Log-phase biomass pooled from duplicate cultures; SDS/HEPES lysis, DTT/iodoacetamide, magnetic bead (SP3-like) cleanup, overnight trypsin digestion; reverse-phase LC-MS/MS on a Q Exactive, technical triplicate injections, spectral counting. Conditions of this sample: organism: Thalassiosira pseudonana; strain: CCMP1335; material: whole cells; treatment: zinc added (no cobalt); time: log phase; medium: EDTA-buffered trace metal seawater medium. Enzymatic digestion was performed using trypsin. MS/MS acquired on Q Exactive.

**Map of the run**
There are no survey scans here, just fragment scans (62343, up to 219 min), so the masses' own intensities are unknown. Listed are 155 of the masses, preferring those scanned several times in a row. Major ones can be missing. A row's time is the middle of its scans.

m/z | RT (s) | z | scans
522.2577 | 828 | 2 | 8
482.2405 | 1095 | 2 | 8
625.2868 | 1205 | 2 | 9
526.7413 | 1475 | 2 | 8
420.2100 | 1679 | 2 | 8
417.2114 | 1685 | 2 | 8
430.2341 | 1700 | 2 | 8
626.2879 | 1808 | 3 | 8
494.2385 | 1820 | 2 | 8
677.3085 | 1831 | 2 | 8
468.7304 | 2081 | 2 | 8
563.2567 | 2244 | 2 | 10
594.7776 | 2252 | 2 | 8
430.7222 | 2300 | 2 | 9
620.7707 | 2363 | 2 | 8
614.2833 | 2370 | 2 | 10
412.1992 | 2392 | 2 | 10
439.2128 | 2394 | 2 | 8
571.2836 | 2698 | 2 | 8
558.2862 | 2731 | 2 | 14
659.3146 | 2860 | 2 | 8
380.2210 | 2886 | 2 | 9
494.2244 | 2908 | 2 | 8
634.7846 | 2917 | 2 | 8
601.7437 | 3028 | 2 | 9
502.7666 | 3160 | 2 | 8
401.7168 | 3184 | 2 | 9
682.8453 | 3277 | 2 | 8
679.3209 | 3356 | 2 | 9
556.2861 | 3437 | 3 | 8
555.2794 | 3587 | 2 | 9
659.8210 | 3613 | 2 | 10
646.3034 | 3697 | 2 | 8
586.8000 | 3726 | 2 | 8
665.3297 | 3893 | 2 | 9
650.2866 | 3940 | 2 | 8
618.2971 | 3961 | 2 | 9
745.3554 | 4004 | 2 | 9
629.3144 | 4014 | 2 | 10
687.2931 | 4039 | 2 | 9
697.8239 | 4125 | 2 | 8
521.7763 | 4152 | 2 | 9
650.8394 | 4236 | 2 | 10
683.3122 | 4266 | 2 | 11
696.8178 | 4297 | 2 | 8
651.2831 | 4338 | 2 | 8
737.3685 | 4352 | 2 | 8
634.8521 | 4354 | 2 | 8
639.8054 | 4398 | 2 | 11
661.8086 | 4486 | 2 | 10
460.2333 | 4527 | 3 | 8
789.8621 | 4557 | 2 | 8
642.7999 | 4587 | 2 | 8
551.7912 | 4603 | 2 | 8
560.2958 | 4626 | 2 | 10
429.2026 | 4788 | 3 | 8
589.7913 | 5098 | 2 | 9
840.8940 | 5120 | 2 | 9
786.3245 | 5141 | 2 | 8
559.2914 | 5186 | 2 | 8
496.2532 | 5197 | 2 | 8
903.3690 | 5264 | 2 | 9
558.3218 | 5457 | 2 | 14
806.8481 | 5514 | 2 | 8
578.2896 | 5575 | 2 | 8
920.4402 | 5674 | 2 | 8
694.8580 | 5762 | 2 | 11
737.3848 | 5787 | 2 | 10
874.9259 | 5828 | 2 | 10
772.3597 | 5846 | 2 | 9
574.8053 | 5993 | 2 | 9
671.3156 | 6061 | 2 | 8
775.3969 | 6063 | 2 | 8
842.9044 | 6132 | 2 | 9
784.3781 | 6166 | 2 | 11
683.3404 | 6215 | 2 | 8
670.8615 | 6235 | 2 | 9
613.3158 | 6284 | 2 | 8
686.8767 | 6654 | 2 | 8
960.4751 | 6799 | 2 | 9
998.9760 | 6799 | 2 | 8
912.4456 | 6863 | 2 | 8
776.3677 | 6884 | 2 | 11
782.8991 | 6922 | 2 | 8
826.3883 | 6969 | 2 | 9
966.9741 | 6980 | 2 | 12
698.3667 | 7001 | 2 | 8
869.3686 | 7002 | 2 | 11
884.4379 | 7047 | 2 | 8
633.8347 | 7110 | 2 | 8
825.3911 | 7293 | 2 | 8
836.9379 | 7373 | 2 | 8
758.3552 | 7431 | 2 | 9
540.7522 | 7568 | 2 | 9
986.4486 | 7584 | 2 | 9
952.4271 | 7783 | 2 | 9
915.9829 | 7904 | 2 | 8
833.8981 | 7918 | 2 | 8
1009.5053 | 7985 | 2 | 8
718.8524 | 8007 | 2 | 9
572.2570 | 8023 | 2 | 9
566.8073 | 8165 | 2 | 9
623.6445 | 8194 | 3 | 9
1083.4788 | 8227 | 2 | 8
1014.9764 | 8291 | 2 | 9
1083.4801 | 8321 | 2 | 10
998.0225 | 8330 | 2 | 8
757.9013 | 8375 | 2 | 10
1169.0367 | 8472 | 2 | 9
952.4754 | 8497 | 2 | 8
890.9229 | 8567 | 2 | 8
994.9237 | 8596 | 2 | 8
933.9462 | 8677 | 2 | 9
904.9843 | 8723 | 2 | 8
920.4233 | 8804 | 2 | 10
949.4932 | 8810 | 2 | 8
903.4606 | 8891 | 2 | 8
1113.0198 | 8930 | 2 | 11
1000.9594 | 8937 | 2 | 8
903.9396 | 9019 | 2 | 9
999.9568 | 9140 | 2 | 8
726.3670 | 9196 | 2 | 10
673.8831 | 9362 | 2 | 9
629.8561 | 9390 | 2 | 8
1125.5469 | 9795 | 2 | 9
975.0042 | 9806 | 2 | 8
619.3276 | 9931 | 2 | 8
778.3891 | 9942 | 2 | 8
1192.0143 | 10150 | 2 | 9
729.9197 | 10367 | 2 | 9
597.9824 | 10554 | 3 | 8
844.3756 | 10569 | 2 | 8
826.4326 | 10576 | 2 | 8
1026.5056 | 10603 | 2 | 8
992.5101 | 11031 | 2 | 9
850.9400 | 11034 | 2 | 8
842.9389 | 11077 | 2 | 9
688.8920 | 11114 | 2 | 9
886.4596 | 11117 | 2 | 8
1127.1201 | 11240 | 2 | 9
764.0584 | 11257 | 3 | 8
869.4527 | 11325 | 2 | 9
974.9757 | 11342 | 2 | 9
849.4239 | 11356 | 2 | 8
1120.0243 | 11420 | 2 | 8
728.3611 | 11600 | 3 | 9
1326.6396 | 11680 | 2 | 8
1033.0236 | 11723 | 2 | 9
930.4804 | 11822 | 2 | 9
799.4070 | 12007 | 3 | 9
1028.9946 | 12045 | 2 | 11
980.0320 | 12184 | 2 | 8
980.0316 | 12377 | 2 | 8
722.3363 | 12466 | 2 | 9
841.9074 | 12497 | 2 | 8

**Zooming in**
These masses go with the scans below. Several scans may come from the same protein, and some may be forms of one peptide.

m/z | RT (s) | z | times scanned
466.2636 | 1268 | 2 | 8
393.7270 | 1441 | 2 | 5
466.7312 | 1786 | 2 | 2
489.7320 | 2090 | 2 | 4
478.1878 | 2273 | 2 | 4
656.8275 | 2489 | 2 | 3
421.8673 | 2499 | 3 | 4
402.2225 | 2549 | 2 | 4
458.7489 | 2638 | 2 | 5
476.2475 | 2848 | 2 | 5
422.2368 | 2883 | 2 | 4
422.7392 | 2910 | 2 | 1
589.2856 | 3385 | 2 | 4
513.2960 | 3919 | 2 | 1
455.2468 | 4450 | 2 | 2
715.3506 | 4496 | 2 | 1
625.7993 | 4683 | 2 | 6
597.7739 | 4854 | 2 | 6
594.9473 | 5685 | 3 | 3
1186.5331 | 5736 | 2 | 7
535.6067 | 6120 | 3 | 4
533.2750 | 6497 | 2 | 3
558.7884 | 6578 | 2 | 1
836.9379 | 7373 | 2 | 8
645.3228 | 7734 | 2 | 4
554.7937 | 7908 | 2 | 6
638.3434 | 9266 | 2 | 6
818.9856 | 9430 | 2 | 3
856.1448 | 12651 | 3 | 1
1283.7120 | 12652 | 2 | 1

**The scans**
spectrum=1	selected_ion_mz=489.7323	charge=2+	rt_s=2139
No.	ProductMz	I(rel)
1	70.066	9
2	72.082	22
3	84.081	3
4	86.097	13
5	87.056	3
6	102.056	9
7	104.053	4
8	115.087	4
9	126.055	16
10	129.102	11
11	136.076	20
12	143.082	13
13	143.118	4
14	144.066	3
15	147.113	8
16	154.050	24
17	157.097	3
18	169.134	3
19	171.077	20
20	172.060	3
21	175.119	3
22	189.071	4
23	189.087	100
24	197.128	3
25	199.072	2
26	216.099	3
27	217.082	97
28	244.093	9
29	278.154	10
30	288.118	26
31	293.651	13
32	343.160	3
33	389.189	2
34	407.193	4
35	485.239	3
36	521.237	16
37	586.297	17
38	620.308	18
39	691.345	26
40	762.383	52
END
Explained peaks:
y1 +K	147.113
y2 +M	278.154
y3 +E	407.193
y4 +N	521.237
y5 +V	620.308
y6 +A	691.345
y7 +A	762.383
b2 +SE	217.082
b3 +A	288.118
y1-H2O	129.102
y3-H2O	389.189
b2-H2O	199.072
a2	189.087
internal AA-CO	115.087
internal AA	143.082
internal NE-CO	216.099
internal NE	244.093
internal VNE	343.160
immonium V	72.082
immonium K-NH3	84.081
immonium N	87.056
immonium E	102.056
immonium M	104.053
Proposed sequence: SEAAVNEMK (near certain, 99%)
From: Fucoxanthin chl a/c light-harvesting protein, lhcr type (Lhcr1, B8C8Q0, Thalassiosira pseudonana)

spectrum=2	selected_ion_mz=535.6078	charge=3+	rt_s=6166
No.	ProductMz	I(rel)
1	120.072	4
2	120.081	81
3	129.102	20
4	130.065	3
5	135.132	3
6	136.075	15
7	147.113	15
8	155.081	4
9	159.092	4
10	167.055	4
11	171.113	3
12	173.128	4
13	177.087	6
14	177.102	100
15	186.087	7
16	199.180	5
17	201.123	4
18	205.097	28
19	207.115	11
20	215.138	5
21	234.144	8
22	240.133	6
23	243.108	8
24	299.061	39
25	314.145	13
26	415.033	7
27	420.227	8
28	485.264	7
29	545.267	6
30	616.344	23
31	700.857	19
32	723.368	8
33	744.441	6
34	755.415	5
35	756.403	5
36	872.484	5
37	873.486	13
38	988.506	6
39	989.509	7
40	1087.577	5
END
Explained peaks:
y1 +K	147.113
y2 +S	234.144
y3 +W	420.227
y5 +PV	616.344
y6 +K	744.441
y7 +E	873.486
y8 +D	988.506
y9 +V	1087.577
y12^2 +ANQ	700.857
b2 +GF	205.097
y1-H2O	129.102
a2	177.102
internal AN	186.087
internal NQ	243.108
internal ANQ	314.145
immonium F	120.081
immonium W	159.092
y8 isotope	989.509
Proposed sequence: GFANQVDEKPVWSK (near certain, 99%)
From: Clathrin heavy chain (CHC, B8C8U9, Thalassiosira pseudonana)

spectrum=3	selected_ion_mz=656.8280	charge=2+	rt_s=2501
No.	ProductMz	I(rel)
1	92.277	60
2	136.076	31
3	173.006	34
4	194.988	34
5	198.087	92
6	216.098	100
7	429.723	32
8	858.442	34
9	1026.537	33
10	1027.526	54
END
Explained peaks:
y10	858.442
y10^2	429.723
y12 +PA	1026.537
b3 +GSA	216.098
b3-H2O	198.087
Proposed sequence: GSAAPAPSAAAAAGDK (toss-up, 60%)
From: GST C-terminal domain-containing protein (THAPSDRAFT_26403, B8CBE8, Thalassiosira pseudonana), if the peptide is right

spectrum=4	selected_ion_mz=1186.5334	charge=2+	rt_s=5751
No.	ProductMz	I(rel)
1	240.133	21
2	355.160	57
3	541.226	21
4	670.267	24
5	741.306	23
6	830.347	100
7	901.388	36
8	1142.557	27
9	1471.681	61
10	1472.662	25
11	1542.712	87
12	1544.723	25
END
Explained peaks:
y9	830.347
y10 +A	901.388
b10	1142.557
b13 +EAE	1471.681
b14 +A	1542.712
internal APA	240.133
internal PAAD	355.160
internal PAADGE	541.226
Proposed sequence: TLDEEPTKEVEAEAPAADGEEAA (toss-up, 60%)
From: Urea transporter (THAPSDRAFT_24250, B8C8U3, Thalassiosira pseudonana), if the peptide is right

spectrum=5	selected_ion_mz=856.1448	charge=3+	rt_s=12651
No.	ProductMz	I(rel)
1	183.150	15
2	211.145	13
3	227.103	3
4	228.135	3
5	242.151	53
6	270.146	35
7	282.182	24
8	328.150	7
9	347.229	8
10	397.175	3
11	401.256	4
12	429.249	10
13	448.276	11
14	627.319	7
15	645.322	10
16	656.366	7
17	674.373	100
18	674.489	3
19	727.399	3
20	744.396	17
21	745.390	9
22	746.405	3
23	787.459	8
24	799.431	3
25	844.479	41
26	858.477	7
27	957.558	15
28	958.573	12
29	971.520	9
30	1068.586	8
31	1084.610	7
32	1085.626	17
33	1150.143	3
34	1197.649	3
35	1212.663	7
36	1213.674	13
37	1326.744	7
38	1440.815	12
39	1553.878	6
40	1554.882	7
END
Explained peaks:
y3 +SIK	347.229
y4 +T	448.276
y6 +PE	674.373
y7 +I	787.459
y8 +G	844.479
y9 +L	957.558
y10 +Q	1085.626
y11 +Q	1213.674
y12 +L	1326.744
y13 +N	1440.815
y14 +L	1553.878
b3 +(+42.01)-AGV	270.146
y6-H2O	656.366
y10-NH3	1068.586
a3	242.151
internal PI-CO	183.150
internal PI	211.145
internal PE	227.103
internal LN	228.135
internal PIA	282.182
internal PET	328.150
internal PIAF	429.249
internal PIAFSE	645.322
y14 isotope	1554.882
Proposed sequence: (+42.01)-AGVPIAFSEVLNLQQLGIPETSIK (near certain, 99%)
From: Clathrin heavy chain (CHC, B8C8U9, Thalassiosira pseudonana)

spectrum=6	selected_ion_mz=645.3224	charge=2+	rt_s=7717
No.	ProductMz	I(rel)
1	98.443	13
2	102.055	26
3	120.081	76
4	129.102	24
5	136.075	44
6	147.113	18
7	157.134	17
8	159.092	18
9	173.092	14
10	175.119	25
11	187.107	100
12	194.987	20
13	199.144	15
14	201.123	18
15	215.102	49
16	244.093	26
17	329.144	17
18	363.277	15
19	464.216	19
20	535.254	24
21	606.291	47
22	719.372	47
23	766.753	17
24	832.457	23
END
Explained peaks:
y1 +K	147.113
y4 +GME	464.216
y5 +A	535.254
y6 +A	606.291
y7 +L	719.372
y8 +L	832.457
b2 +DV	215.102
b3 +N	329.144
y1-H2O	129.102
a2	187.107
internal NE	244.093
immonium E	102.055
Proposed sequence: DVNELLAAGMEK (near certain, 99%)
From: Uncharacterized protein (THAPSDRAFT_23855, B8C7F9, Thalassiosira pseudonana)

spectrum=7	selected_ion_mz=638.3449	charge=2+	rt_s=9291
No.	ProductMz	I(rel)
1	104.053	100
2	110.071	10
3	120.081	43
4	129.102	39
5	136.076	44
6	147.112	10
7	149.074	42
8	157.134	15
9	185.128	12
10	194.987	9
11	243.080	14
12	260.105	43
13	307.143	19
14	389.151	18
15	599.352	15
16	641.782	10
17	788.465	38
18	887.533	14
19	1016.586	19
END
Explained peaks:
y1 +K	147.112
y2 +C(+57.02)	307.143
y7	788.465
y8 +V	887.533
y9 +E	1016.586
b2 +MQ	260.105
b3 +E	389.151
y1-H2O	129.102
b2-NH3	243.080
internal AL-CO	157.134
internal AL	185.128
immonium M	104.053
Proposed sequence: MQEVAALLLC(+57.02)K (near certain, 99%)
From: Uncharacterized protein (THAPSDRAFT_23855, B8C7F9, Thalassiosira pseudonana)

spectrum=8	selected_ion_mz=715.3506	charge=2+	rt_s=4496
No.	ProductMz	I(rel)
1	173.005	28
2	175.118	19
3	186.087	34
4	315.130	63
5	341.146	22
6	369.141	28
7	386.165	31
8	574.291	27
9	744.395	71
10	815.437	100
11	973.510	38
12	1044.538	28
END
Explained peaks:
y1 +R	175.118
y6	574.291
y8 +GL	744.395
y9 +A	815.437
y11 +SA	973.510
y12 +A	1044.538
b2 +AN	186.087
b3 +E	315.130
b4 +A	386.165
b4-NH3	369.141
Proposed sequence: ANEAASAAGLAAEGAR (very likely, 90%)
From: Uncharacterized protein (THAPSDRAFT_2705, B8BV44, Thalassiosira pseudonana)

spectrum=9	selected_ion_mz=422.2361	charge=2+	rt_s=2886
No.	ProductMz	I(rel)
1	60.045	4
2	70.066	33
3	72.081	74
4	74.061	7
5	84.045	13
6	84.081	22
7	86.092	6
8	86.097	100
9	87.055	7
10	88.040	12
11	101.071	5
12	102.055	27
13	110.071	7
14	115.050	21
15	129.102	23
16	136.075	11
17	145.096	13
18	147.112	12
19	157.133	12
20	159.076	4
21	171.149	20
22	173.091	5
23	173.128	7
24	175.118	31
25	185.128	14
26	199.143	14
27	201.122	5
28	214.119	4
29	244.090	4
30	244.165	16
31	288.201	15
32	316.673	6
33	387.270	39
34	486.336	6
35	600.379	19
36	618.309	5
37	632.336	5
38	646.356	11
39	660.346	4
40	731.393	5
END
Explained peaks:
y1 +R	175.118
y2 +I	288.201
y3 +V	387.270
y4 +V	486.336
y5 +N	600.379
b2 +GG	115.050
b3 +E	244.090
a2	87.055
internal VV-CO	171.149
internal VV	199.143
internal NV	214.119
immonium V	72.081
immonium E-H2O	84.045
immonium L/I	86.097
immonium E	102.055
Proposed sequence: GGENVVIR (very likely, 90%)
From: Peptidase A1 domain-containing protein (THAPSDRAFT_41632, B8C7E4, Thalassiosira pseudonana)

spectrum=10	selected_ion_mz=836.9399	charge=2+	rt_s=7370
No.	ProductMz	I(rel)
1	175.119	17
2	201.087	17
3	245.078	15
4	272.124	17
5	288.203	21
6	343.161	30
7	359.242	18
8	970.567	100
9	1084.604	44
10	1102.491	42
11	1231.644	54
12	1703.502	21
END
Explained peaks:
y1 +R	175.119
y2 +L	288.203
y3 +A	359.242
y9	970.567
y10 +N	1084.604
y11 +M(+15.99)	1231.644
b2 +AE	201.087
b3 +A	272.124
b4 +A	343.161
Proposed sequence: AEAAVM(+15.99)NPSSNILALR (near certain, 99%)
From: Clathrin heavy chain (CHC, B8C8U9, Thalassiosira pseudonana)

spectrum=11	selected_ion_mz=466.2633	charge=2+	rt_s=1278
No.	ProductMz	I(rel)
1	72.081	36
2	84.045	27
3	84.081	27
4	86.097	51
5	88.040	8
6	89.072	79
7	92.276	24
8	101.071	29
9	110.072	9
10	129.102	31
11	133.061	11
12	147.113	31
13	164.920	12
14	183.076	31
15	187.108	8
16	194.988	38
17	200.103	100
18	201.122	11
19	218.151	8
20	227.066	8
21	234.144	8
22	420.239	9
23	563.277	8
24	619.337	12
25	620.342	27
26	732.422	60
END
Explained peaks:
y1 +K	147.113
y2 +A	218.151
y4 +TT	420.239
y6 +AQ	619.337
y7 +L	732.422
b2 +AQ	200.103
y1-H2O	129.102
y2-NH3	201.122
b2-NH3	183.076
immonium Q-NH3	84.045
immonium K-NH3	84.081
immonium L/I	86.097
immonium Q	101.071
Proposed sequence: AQLAQTTAK (near certain, 99%)
From: Uncharacterized protein (THAPSDRAFT_2705, B8BV44, Thalassiosira pseudonana)

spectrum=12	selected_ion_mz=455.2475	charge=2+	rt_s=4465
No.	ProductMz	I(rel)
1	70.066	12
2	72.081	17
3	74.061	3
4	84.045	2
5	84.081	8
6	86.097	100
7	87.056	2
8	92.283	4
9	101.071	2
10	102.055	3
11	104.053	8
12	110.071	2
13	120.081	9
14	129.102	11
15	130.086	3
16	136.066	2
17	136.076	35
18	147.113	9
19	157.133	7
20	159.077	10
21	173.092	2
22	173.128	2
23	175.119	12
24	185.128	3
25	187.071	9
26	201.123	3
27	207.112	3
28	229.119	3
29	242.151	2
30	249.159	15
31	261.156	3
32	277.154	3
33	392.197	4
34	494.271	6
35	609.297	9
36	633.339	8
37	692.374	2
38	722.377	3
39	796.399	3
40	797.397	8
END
Explained peaks:
y1 +K	147.113
y2 +N	261.156
y3 +M	392.197
y5 +IQ	633.339
y6 +Y	796.399
b2 +IY	277.154
y1-H2O	129.102
y1-NH3	130.086
a2	249.159
internal IQ	242.151
immonium Q-NH3	84.045
immonium K-NH3	84.081
immonium L/I	86.097
immonium N	87.056
immonium Q	101.071
immonium M	104.053
immonium Y	136.076
Proposed sequence: IYIQMNK (near certain, 98%)
From: Clathrin heavy chain (CHC, B8C8U9, Thalassiosira pseudonana)

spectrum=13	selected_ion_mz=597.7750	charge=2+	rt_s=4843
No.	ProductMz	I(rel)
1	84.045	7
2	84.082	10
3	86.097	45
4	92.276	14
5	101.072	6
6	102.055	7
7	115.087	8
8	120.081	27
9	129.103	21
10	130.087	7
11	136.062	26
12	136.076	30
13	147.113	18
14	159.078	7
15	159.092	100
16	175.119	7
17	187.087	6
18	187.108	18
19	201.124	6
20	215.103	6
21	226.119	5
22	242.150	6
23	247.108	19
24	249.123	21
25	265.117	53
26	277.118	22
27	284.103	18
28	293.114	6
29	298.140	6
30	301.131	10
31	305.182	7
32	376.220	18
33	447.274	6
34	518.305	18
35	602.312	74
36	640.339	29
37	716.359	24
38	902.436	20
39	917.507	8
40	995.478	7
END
Explained peaks:
y1 +K	147.113
y3 +TG	305.182
y4 +A	376.220
y6 +PE	602.312
y7 +N	716.359
y8 +W	902.436
b2 +EY	293.114
y1-H2O	129.103
y1-NH3	130.087
y2-NH3	187.108
a1	102.055
a2	265.117
internal TG	159.078
internal PEA	298.140
internal WN	301.131
immonium E-H2O	84.045
immonium K-NH3	84.082
immonium Y	136.076
immonium W	159.092
Proposed sequence: EYWNPEATGK (near certain, 99%)
From: Urea transporter (THAPSDRAFT_24250, B8C8U3, Thalassiosira pseudonana)

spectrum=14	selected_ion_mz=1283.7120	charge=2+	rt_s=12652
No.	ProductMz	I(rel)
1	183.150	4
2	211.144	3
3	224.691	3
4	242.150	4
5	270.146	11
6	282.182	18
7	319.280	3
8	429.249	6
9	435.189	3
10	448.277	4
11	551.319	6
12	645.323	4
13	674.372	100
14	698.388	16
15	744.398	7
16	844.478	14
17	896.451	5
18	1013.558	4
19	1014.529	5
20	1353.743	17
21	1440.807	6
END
Same neutral mass as scan 5, in a different charge state and at about the same time. The peaks in common include that scan's b3, y4, y6, y8 and y13.
Explained peaks:
y4	448.277
y6 +PE	674.372
y8 +GI	844.478
y13	1440.807
b3 +(+42.01)-AGV	270.146
b6 +PIA	551.319
b7 +F	698.388
b13	1353.743
b9-H2O	896.451
a3	242.150
internal PI-CO	183.150
internal PI	211.144
internal PIA	282.182
internal PIAF	429.249
internal AFSE	435.189
internal PIAFSE	645.323
Proposed sequence: (+42.01)-AGVPIAFSEVLNLQQLGIPETSIK (very likely, 90%)
From: Clathrin heavy chain (CHC, B8C8U9, Thalassiosira pseudonana)

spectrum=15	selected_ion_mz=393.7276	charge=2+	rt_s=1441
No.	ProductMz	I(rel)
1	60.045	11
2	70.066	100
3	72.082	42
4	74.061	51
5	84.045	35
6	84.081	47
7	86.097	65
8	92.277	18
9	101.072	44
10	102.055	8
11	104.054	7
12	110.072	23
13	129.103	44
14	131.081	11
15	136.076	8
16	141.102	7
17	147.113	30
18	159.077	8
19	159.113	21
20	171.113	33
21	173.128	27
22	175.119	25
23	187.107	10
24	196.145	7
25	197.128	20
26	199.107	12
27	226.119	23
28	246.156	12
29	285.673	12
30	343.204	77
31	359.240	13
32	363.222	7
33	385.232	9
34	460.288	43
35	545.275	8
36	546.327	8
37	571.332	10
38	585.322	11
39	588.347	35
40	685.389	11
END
Explained peaks:
y1 +R	175.119
y2 +A	246.156
y3 +I	359.240
y4 +T	460.288
y5 +Q	588.347
y6^2 +P	343.204
b2 +TP	199.107
y5-H2O^2	285.673
a1	74.061
a2	171.113
internal PQ	226.119
immonium P	70.066
immonium Q-NH3	84.045
immonium L/I	86.097
immonium Q	101.072
Proposed sequence: TPQTIAR (very likely, 95%)
From: Clathrin heavy chain (CHC, B8C8U9, Thalassiosira pseudonana)

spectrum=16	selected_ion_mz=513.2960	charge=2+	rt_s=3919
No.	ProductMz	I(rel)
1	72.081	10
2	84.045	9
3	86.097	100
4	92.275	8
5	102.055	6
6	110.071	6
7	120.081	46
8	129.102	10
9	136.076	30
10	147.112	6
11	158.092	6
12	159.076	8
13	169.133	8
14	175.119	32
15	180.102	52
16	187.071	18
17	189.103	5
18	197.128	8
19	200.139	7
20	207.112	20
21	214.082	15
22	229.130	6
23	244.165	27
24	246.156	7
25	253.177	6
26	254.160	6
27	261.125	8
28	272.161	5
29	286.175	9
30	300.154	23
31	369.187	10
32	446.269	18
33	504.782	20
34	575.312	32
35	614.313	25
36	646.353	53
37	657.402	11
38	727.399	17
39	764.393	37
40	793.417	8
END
Explained peaks: none made
Proposed sequence: unassigned

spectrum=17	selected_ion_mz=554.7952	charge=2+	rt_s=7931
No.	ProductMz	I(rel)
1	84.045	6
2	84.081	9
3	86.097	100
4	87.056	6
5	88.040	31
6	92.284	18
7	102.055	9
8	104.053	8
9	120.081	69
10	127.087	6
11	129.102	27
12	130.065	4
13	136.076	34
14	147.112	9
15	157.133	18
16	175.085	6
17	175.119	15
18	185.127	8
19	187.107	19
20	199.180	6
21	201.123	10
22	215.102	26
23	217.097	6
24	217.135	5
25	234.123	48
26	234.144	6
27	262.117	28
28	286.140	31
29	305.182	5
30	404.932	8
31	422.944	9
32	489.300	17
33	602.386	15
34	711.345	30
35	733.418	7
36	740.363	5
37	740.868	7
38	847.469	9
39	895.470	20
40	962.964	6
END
Explained peaks:
y1 +K	147.112
y2 +S	234.144
y3 +A	305.182
y5 +AL	489.300
y6 +I	602.386
y7 +M	733.418
y8 +N	847.469
b2 +NF	262.117
y1-H2O	129.102
a1	87.056
a2	234.123
internal IA-CO	157.133
internal IA	185.127
immonium K-NH3	84.081
immonium L/I	86.097
immonium M	104.053
immonium F	120.081
Proposed sequence: NFNMIALASK (near certain, 99%)
From: Clathrin heavy chain (CHC, B8C8U9, Thalassiosira pseudonana)

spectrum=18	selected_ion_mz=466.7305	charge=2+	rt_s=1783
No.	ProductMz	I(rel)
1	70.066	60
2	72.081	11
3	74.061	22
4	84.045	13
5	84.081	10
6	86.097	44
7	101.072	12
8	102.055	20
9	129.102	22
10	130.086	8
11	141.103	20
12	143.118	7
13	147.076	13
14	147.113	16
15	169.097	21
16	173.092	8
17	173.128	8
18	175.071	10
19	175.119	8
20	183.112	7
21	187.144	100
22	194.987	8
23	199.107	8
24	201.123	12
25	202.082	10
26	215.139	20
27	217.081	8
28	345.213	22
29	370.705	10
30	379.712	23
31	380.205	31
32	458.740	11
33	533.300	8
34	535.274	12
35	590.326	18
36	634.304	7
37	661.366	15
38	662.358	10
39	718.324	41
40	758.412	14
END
Explained peaks:
y1 +K	147.113
y3 +PT	345.213
y6 +DEE	718.324
b2 +TL	215.139
y1-H2O	129.102
y1-NH3	130.086
a1	74.061
a2	187.144
internal PT	199.107
immonium P	70.066
immonium E-H2O	84.045
immonium K-NH3	84.081
immonium L/I	86.097
immonium E	102.055
Proposed sequence: TLDEEPTK (very likely, 90%)
From: Urea transporter (THAPSDRAFT_24250, B8C8U3, Thalassiosira pseudonana)

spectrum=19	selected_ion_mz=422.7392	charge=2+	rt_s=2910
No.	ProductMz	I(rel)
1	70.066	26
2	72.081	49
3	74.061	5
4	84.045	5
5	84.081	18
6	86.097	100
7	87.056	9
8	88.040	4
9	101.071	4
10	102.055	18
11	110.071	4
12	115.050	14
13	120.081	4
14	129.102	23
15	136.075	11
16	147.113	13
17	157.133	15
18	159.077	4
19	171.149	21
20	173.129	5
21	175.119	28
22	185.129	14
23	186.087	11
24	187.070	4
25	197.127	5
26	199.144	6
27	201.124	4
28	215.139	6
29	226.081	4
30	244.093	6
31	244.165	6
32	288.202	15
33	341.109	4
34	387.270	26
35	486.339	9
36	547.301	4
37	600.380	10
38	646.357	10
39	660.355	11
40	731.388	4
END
Explained peaks:
y1 +R	175.119
y2 +I	288.202
y3 +V	387.270
y4 +V	486.339
y5 +N	600.380
b2 +GG	115.050
b3 +E	244.093
b3-H2O	226.081
b4-NH3	341.109
a2	87.056
internal GE-CO	159.077
internal VV-CO	171.149
internal GE	187.070
internal VV	199.144
immonium V	72.081
immonium E-H2O	84.045
immonium L/I	86.097
immonium E	102.055
Proposed sequence: GGENVVIR via the M+1 peak (near certain, 99%)
From: Peptidase A1 domain-containing protein (THAPSDRAFT_41632, B8C7E4, Thalassiosira pseudonana)

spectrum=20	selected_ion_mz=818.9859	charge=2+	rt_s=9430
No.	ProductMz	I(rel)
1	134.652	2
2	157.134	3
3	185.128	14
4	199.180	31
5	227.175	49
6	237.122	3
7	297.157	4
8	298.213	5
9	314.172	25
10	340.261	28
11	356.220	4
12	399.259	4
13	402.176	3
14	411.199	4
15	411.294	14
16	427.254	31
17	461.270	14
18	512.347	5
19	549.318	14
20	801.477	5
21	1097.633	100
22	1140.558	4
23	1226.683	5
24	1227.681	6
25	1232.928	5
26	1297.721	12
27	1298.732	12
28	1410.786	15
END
Explained peaks:
y5	461.270
y8 +NLI	801.477
y12	1097.633
y12^2	549.318
y13 +E	1226.683
y14 +A	1297.721
y15 +L	1410.786
b2 +II	227.175
b3 +L	340.261
b4 +A	411.294
a2	199.180
internal LA-CO	157.134
internal LA	185.128
internal PGAA	297.157
internal ILA	298.213
internal LAE	314.172
internal PGAAN	411.199
internal ILAE	427.254
y13 isotope	1227.681
y14 isotope	1298.732
Proposed sequence: IILAEPGAANLIGSGIK (very likely, 90%)
From: Cysteine synthase (CYS2, B8BQD5, Thalassiosira pseudonana)

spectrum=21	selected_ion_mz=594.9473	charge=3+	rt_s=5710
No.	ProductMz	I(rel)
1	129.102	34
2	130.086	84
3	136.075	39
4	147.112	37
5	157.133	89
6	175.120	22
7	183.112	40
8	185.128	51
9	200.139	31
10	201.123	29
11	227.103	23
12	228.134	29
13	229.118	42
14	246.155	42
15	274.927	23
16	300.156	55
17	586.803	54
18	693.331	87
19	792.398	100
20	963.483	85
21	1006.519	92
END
Explained peaks: none made
Proposed sequence: no reliable match

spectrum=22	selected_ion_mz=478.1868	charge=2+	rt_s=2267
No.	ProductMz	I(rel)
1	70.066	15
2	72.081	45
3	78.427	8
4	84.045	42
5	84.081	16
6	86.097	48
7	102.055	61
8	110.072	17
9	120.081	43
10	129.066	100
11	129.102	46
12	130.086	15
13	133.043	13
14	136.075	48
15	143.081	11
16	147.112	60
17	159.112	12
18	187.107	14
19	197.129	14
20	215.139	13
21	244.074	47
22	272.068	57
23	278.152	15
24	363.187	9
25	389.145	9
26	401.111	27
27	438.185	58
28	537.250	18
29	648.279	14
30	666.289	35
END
Explained peaks:
y1 +K	147.112
y2 +M	278.152
y3 +C(+57.02)	438.185
y4 +V	537.250
y5 +E	666.289
y1-H2O	129.102
y1-NH3	130.086
y5-H2O	648.279
b2-H2O	272.068
b3-H2O	401.111
a1	102.055
internal C(+57.02)EV	389.145
immonium V	72.081
immonium E-H2O	84.045
immonium K-NH3	84.081
immonium C(cam)	133.043
Proposed sequence: EC(+57.02)EVC(+57.02)MK (near certain, 99%)
From: Mesencephalic astrocyte-derived neurotrophic factor homolog (THAPSDRAFT_21600, B8BWT8, Thalassiosira pseudonana)

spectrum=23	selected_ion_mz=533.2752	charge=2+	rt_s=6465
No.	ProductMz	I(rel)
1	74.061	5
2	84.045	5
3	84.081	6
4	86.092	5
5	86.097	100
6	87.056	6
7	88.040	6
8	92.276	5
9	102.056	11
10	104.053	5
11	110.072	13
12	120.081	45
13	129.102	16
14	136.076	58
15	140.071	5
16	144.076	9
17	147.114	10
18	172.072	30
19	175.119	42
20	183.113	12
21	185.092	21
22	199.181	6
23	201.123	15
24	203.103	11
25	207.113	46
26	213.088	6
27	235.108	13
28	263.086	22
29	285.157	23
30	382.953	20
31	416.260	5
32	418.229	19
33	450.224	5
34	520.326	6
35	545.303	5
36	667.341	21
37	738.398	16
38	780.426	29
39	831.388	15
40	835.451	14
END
Explained peaks:
y1 +R	175.119
y4 +FVV	520.326
y6 +SM	738.398
y7 +P	835.451
y7^2	418.229
b2-H2O	213.088
a1	102.056
a2	203.103
immonium T	74.061
immonium E-H2O	84.045
immonium M	104.053
immonium F	120.081
Proposed sequence: ETPSMFVVR (near certain, 98%)
From: UDP-glucose 6-dehydrogenase (UGDH1, B8CCA5, Thalassiosira pseudonana)

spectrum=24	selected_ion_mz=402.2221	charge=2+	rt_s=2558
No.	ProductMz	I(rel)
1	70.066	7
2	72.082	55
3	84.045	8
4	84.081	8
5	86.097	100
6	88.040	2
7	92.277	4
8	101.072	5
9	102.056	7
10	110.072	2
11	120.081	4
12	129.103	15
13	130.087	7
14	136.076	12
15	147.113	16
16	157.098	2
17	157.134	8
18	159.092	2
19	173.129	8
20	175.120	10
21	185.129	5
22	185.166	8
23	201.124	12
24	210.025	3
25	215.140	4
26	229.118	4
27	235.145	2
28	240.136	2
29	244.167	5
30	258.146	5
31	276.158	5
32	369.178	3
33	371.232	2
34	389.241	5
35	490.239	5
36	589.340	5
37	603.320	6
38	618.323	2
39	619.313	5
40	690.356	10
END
Explained peaks:
y1 +R	175.120
y5	490.239
y6 +I	603.320
b2 +TV	201.124
b4 +IG	371.232
a2	173.129
immonium V	72.082
immonium L/I	86.097
Proposed sequence: TVIGGSNR (toss-up, 55%)
From: SAC3/GANP/THP3 conserved domain-containing protein (THAPSDRAFT_22385, B8C012, Thalassiosira pseudonana), if the peptide is right

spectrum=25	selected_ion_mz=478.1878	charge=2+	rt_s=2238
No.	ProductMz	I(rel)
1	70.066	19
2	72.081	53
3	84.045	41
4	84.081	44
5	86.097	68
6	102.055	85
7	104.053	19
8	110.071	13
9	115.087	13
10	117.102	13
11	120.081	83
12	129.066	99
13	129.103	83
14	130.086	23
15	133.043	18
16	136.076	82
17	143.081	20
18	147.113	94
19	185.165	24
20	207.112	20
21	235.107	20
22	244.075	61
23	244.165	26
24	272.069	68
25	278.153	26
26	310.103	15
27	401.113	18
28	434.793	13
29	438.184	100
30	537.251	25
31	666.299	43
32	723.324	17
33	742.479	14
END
The same precursor as scan 22 and at about the same time. Shared peaks include scan 22's y1, y2, y3, y4 and y5.
Explained peaks:
y1 +K	147.113
y2 +M	278.153
y3 +C(+57.02)	438.184
y4 +V	537.251
y5 +E	666.299
y1-H2O	129.103
y1-NH3	130.086
b2-H2O	272.069
b3-H2O	401.113
a1	102.055
immonium V	72.081
immonium E-H2O	84.045
immonium K-NH3	84.081
immonium M	104.053
immonium C(cam)	133.043
Proposed sequence: EC(+57.02)EVC(+57.02)MK (near certain, 99%)
From: Mesencephalic astrocyte-derived neurotrophic factor homolog (THAPSDRAFT_21600, B8BWT8, Thalassiosira pseudonana)

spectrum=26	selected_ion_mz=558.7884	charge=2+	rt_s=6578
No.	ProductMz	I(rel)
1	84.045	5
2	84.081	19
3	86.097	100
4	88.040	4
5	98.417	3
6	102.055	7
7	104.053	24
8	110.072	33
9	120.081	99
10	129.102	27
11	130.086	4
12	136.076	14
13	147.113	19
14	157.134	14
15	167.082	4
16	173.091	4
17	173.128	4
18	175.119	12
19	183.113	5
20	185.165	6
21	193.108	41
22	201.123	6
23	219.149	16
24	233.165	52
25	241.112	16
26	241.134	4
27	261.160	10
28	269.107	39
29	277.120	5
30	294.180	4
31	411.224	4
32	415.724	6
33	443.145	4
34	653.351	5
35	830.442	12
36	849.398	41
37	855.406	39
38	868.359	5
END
Explained peaks: none made
Proposed sequence: not identified

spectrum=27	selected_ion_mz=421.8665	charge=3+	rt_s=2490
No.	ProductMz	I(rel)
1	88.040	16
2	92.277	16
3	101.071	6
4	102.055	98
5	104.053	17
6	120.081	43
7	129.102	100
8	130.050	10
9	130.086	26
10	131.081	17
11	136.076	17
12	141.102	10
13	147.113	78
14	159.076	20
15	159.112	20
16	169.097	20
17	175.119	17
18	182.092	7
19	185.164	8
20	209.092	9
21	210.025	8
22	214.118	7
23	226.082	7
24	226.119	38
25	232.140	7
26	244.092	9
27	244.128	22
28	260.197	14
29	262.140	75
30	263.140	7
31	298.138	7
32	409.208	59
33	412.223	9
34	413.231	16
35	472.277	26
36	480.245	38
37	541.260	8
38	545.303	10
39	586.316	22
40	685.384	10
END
Explained peaks: none made
Proposed sequence: unassigned

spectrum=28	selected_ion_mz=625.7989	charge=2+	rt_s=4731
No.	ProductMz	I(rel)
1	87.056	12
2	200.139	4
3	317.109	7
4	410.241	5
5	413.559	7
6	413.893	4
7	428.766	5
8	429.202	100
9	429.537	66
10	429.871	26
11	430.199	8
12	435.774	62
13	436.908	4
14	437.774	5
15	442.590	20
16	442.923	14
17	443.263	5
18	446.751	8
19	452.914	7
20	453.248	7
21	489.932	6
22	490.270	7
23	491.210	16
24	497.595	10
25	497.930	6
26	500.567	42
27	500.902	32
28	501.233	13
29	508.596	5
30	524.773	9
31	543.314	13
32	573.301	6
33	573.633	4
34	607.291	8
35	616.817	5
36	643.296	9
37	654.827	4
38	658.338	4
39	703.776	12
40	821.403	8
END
Explained peaks:
y5	543.314
y6 +D	658.338
y7 +Y	821.403
y9^2 +NI	524.773
b3 +DSN	317.109
b4 +I	430.199
immonium N	87.056
Proposed sequence: DSNIYDPAEVK (very likely, 90%)
From: Clathrin heavy chain (CHC, B8C8U9, Thalassiosira pseudonana)

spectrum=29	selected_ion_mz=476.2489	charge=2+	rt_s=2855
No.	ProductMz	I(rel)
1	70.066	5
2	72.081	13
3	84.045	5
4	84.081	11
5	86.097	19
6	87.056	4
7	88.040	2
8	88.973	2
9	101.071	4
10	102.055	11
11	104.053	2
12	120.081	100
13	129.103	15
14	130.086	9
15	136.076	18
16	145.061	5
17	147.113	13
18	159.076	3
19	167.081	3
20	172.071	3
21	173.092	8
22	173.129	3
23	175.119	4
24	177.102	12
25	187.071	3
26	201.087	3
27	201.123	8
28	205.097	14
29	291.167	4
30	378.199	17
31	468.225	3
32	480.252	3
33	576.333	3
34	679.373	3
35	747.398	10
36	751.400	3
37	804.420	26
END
Explained peaks:
y1 +K	147.113
y3 +SG	291.167
y4 +S	378.199
y6 +VV	576.333
y8 +GN	747.398
y9 +G	804.420
b2 +FG	205.097
y1-H2O	129.103
y1-NH3	130.086
a2	177.102
internal SG	145.061
internal GN	172.071
immonium V	72.081
immonium K-NH3	84.081
immonium N	87.056
immonium F	120.081
Proposed sequence: FGGNVVSSGK (near certain, 99%)
From: Peptidase A1 domain-containing protein (THAPSDRAFT_41632, B8C7E4, Thalassiosira pseudonana)

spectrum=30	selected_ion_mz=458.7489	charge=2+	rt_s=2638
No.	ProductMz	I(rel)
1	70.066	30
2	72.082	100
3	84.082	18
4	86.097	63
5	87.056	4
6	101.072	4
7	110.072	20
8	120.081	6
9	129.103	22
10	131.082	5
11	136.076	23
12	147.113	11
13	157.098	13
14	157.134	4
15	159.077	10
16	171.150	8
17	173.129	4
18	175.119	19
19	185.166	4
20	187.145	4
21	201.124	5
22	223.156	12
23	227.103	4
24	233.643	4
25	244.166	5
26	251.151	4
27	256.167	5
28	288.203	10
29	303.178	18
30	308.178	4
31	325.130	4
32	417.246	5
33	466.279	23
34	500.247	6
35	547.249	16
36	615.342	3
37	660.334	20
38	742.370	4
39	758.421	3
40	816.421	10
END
Explained peaks: none made
Proposed sequence: unassigned

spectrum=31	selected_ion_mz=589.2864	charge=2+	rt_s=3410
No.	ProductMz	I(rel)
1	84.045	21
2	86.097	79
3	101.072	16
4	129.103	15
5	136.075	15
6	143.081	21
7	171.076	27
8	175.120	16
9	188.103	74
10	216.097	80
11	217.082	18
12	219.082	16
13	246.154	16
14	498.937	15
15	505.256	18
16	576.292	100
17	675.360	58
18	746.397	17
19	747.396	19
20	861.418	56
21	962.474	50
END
Explained peaks: none made
Proposed sequence: no confident match

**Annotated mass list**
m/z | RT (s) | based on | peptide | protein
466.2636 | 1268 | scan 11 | AQLAQTTAK | Uncharacterized protein (B8BV44)
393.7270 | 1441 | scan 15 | TPQTIAR | CHC
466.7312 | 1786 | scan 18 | TLDEEPTK | Urea transporter (B8C8U3)
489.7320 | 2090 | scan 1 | SEAAVNEMK | Lhcr1
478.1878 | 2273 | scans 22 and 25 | EC(+57.02)EVC(+57.02)MK | Mesencephalic astrocyte-derived neurotrophic factor homolog (B8BWT8)
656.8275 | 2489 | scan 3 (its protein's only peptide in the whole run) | GSAAPAPSAAAAAGDK (uncertain) | GST C-terminal domain-containing protein (B8CBE8), if the peptide is right (rests on one peptide)
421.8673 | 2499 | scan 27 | unassigned | -
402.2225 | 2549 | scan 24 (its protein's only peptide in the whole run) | TVIGGSNR (uncertain) | SAC3/GANP/THP3 conserved domain-containing protein (B8C012), if the peptide is right (rests on one peptide)
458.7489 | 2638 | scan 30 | unassigned | -
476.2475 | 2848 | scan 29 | FGGNVVSSGK | Peptidase A1 domain-containing protein (B8C7E4)
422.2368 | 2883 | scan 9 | GGENVVIR | Peptidase A1 domain-containing protein (B8C7E4)
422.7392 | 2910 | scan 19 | GGENVVIR via the M+1 peak | Peptidase A1 domain-containing protein (B8C7E4)
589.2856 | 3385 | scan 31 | unassigned | -
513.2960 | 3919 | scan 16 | unassigned | -
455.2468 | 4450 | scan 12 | IYIQMNK | CHC
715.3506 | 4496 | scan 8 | ANEAASAAGLAAEGAR | Uncharacterized protein (B8BV44)
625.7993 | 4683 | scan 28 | DSNIYDPAEVK | CHC
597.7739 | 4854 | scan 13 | EYWNPEATGK | Urea transporter (B8C8U3)
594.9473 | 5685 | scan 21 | unassigned | -
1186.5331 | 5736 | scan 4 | TLDEEPTKEVEAEAPAADGEEAA (uncertain) | Urea transporter (B8C8U3), if the peptide is right
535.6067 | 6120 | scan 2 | GFANQVDEKPVWSK | CHC
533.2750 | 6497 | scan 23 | ETPSMFVVR | UGDH1
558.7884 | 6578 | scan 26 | unassigned | -
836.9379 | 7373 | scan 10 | AEAAVM(+15.99)NPSSNILALR | CHC
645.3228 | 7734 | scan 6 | DVNELLAAGMEK | Uncharacterized protein (B8C7F9)
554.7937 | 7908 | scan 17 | NFNMIALASK | CHC
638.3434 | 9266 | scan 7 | MQEVAALLLC(+57.02)K | Uncharacterized protein (B8C7F9)
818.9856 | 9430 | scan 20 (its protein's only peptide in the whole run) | IILAEPGAANLIGSGIK | CYS2 (rests on one peptide)
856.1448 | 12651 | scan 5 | (+42.01)-AGVPIAFSEVLNLQQLGIPETSIK | CHC
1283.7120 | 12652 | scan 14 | (+42.01)-AGVPIAFSEVLNLQQLGIPETSIK | CHC

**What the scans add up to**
- Scans 2, 5, 10, 12, 14, 15, 17 and 28: 7 peptides of Clathrin heavy chain (CHC, B8C8U9, Thalassiosira pseudonana). These scans cover residues 2-25, 63-78, 394-400, 751-761, 883-889, 1115-1128 and 1508-1517 of its 1718 residues.
- Scans 6 and 7: 2 peptides of Uncharacterized protein (THAPSDRAFT_23855, B8C7F9, Thalassiosira pseudonana). These scans cover residues 1-11 and 49-60 of its 115 residues.
- Scans 8 and 11: 2 peptides of Uncharacterized protein (THAPSDRAFT_2705, B8BV44, Thalassiosira pseudonana). These scans cover residues 254-269 and 322-330 of its 683 residues.
- Scans 9, 19 and 29: 2 peptides of Peptidase A1 domain-containing protein (THAPSDRAFT_41632, B8C7E4, Thalassiosira pseudonana). These scans cover residues 78-85 and 285-294 of its 410 residues.
- Scans 13 and 18: 2 peptides of Urea transporter (THAPSDRAFT_24250, B8C8U3, Thalassiosira pseudonana). These scans cover residues 431-440 and 694-701 of its 716 residues. Scan 4 may belong here too.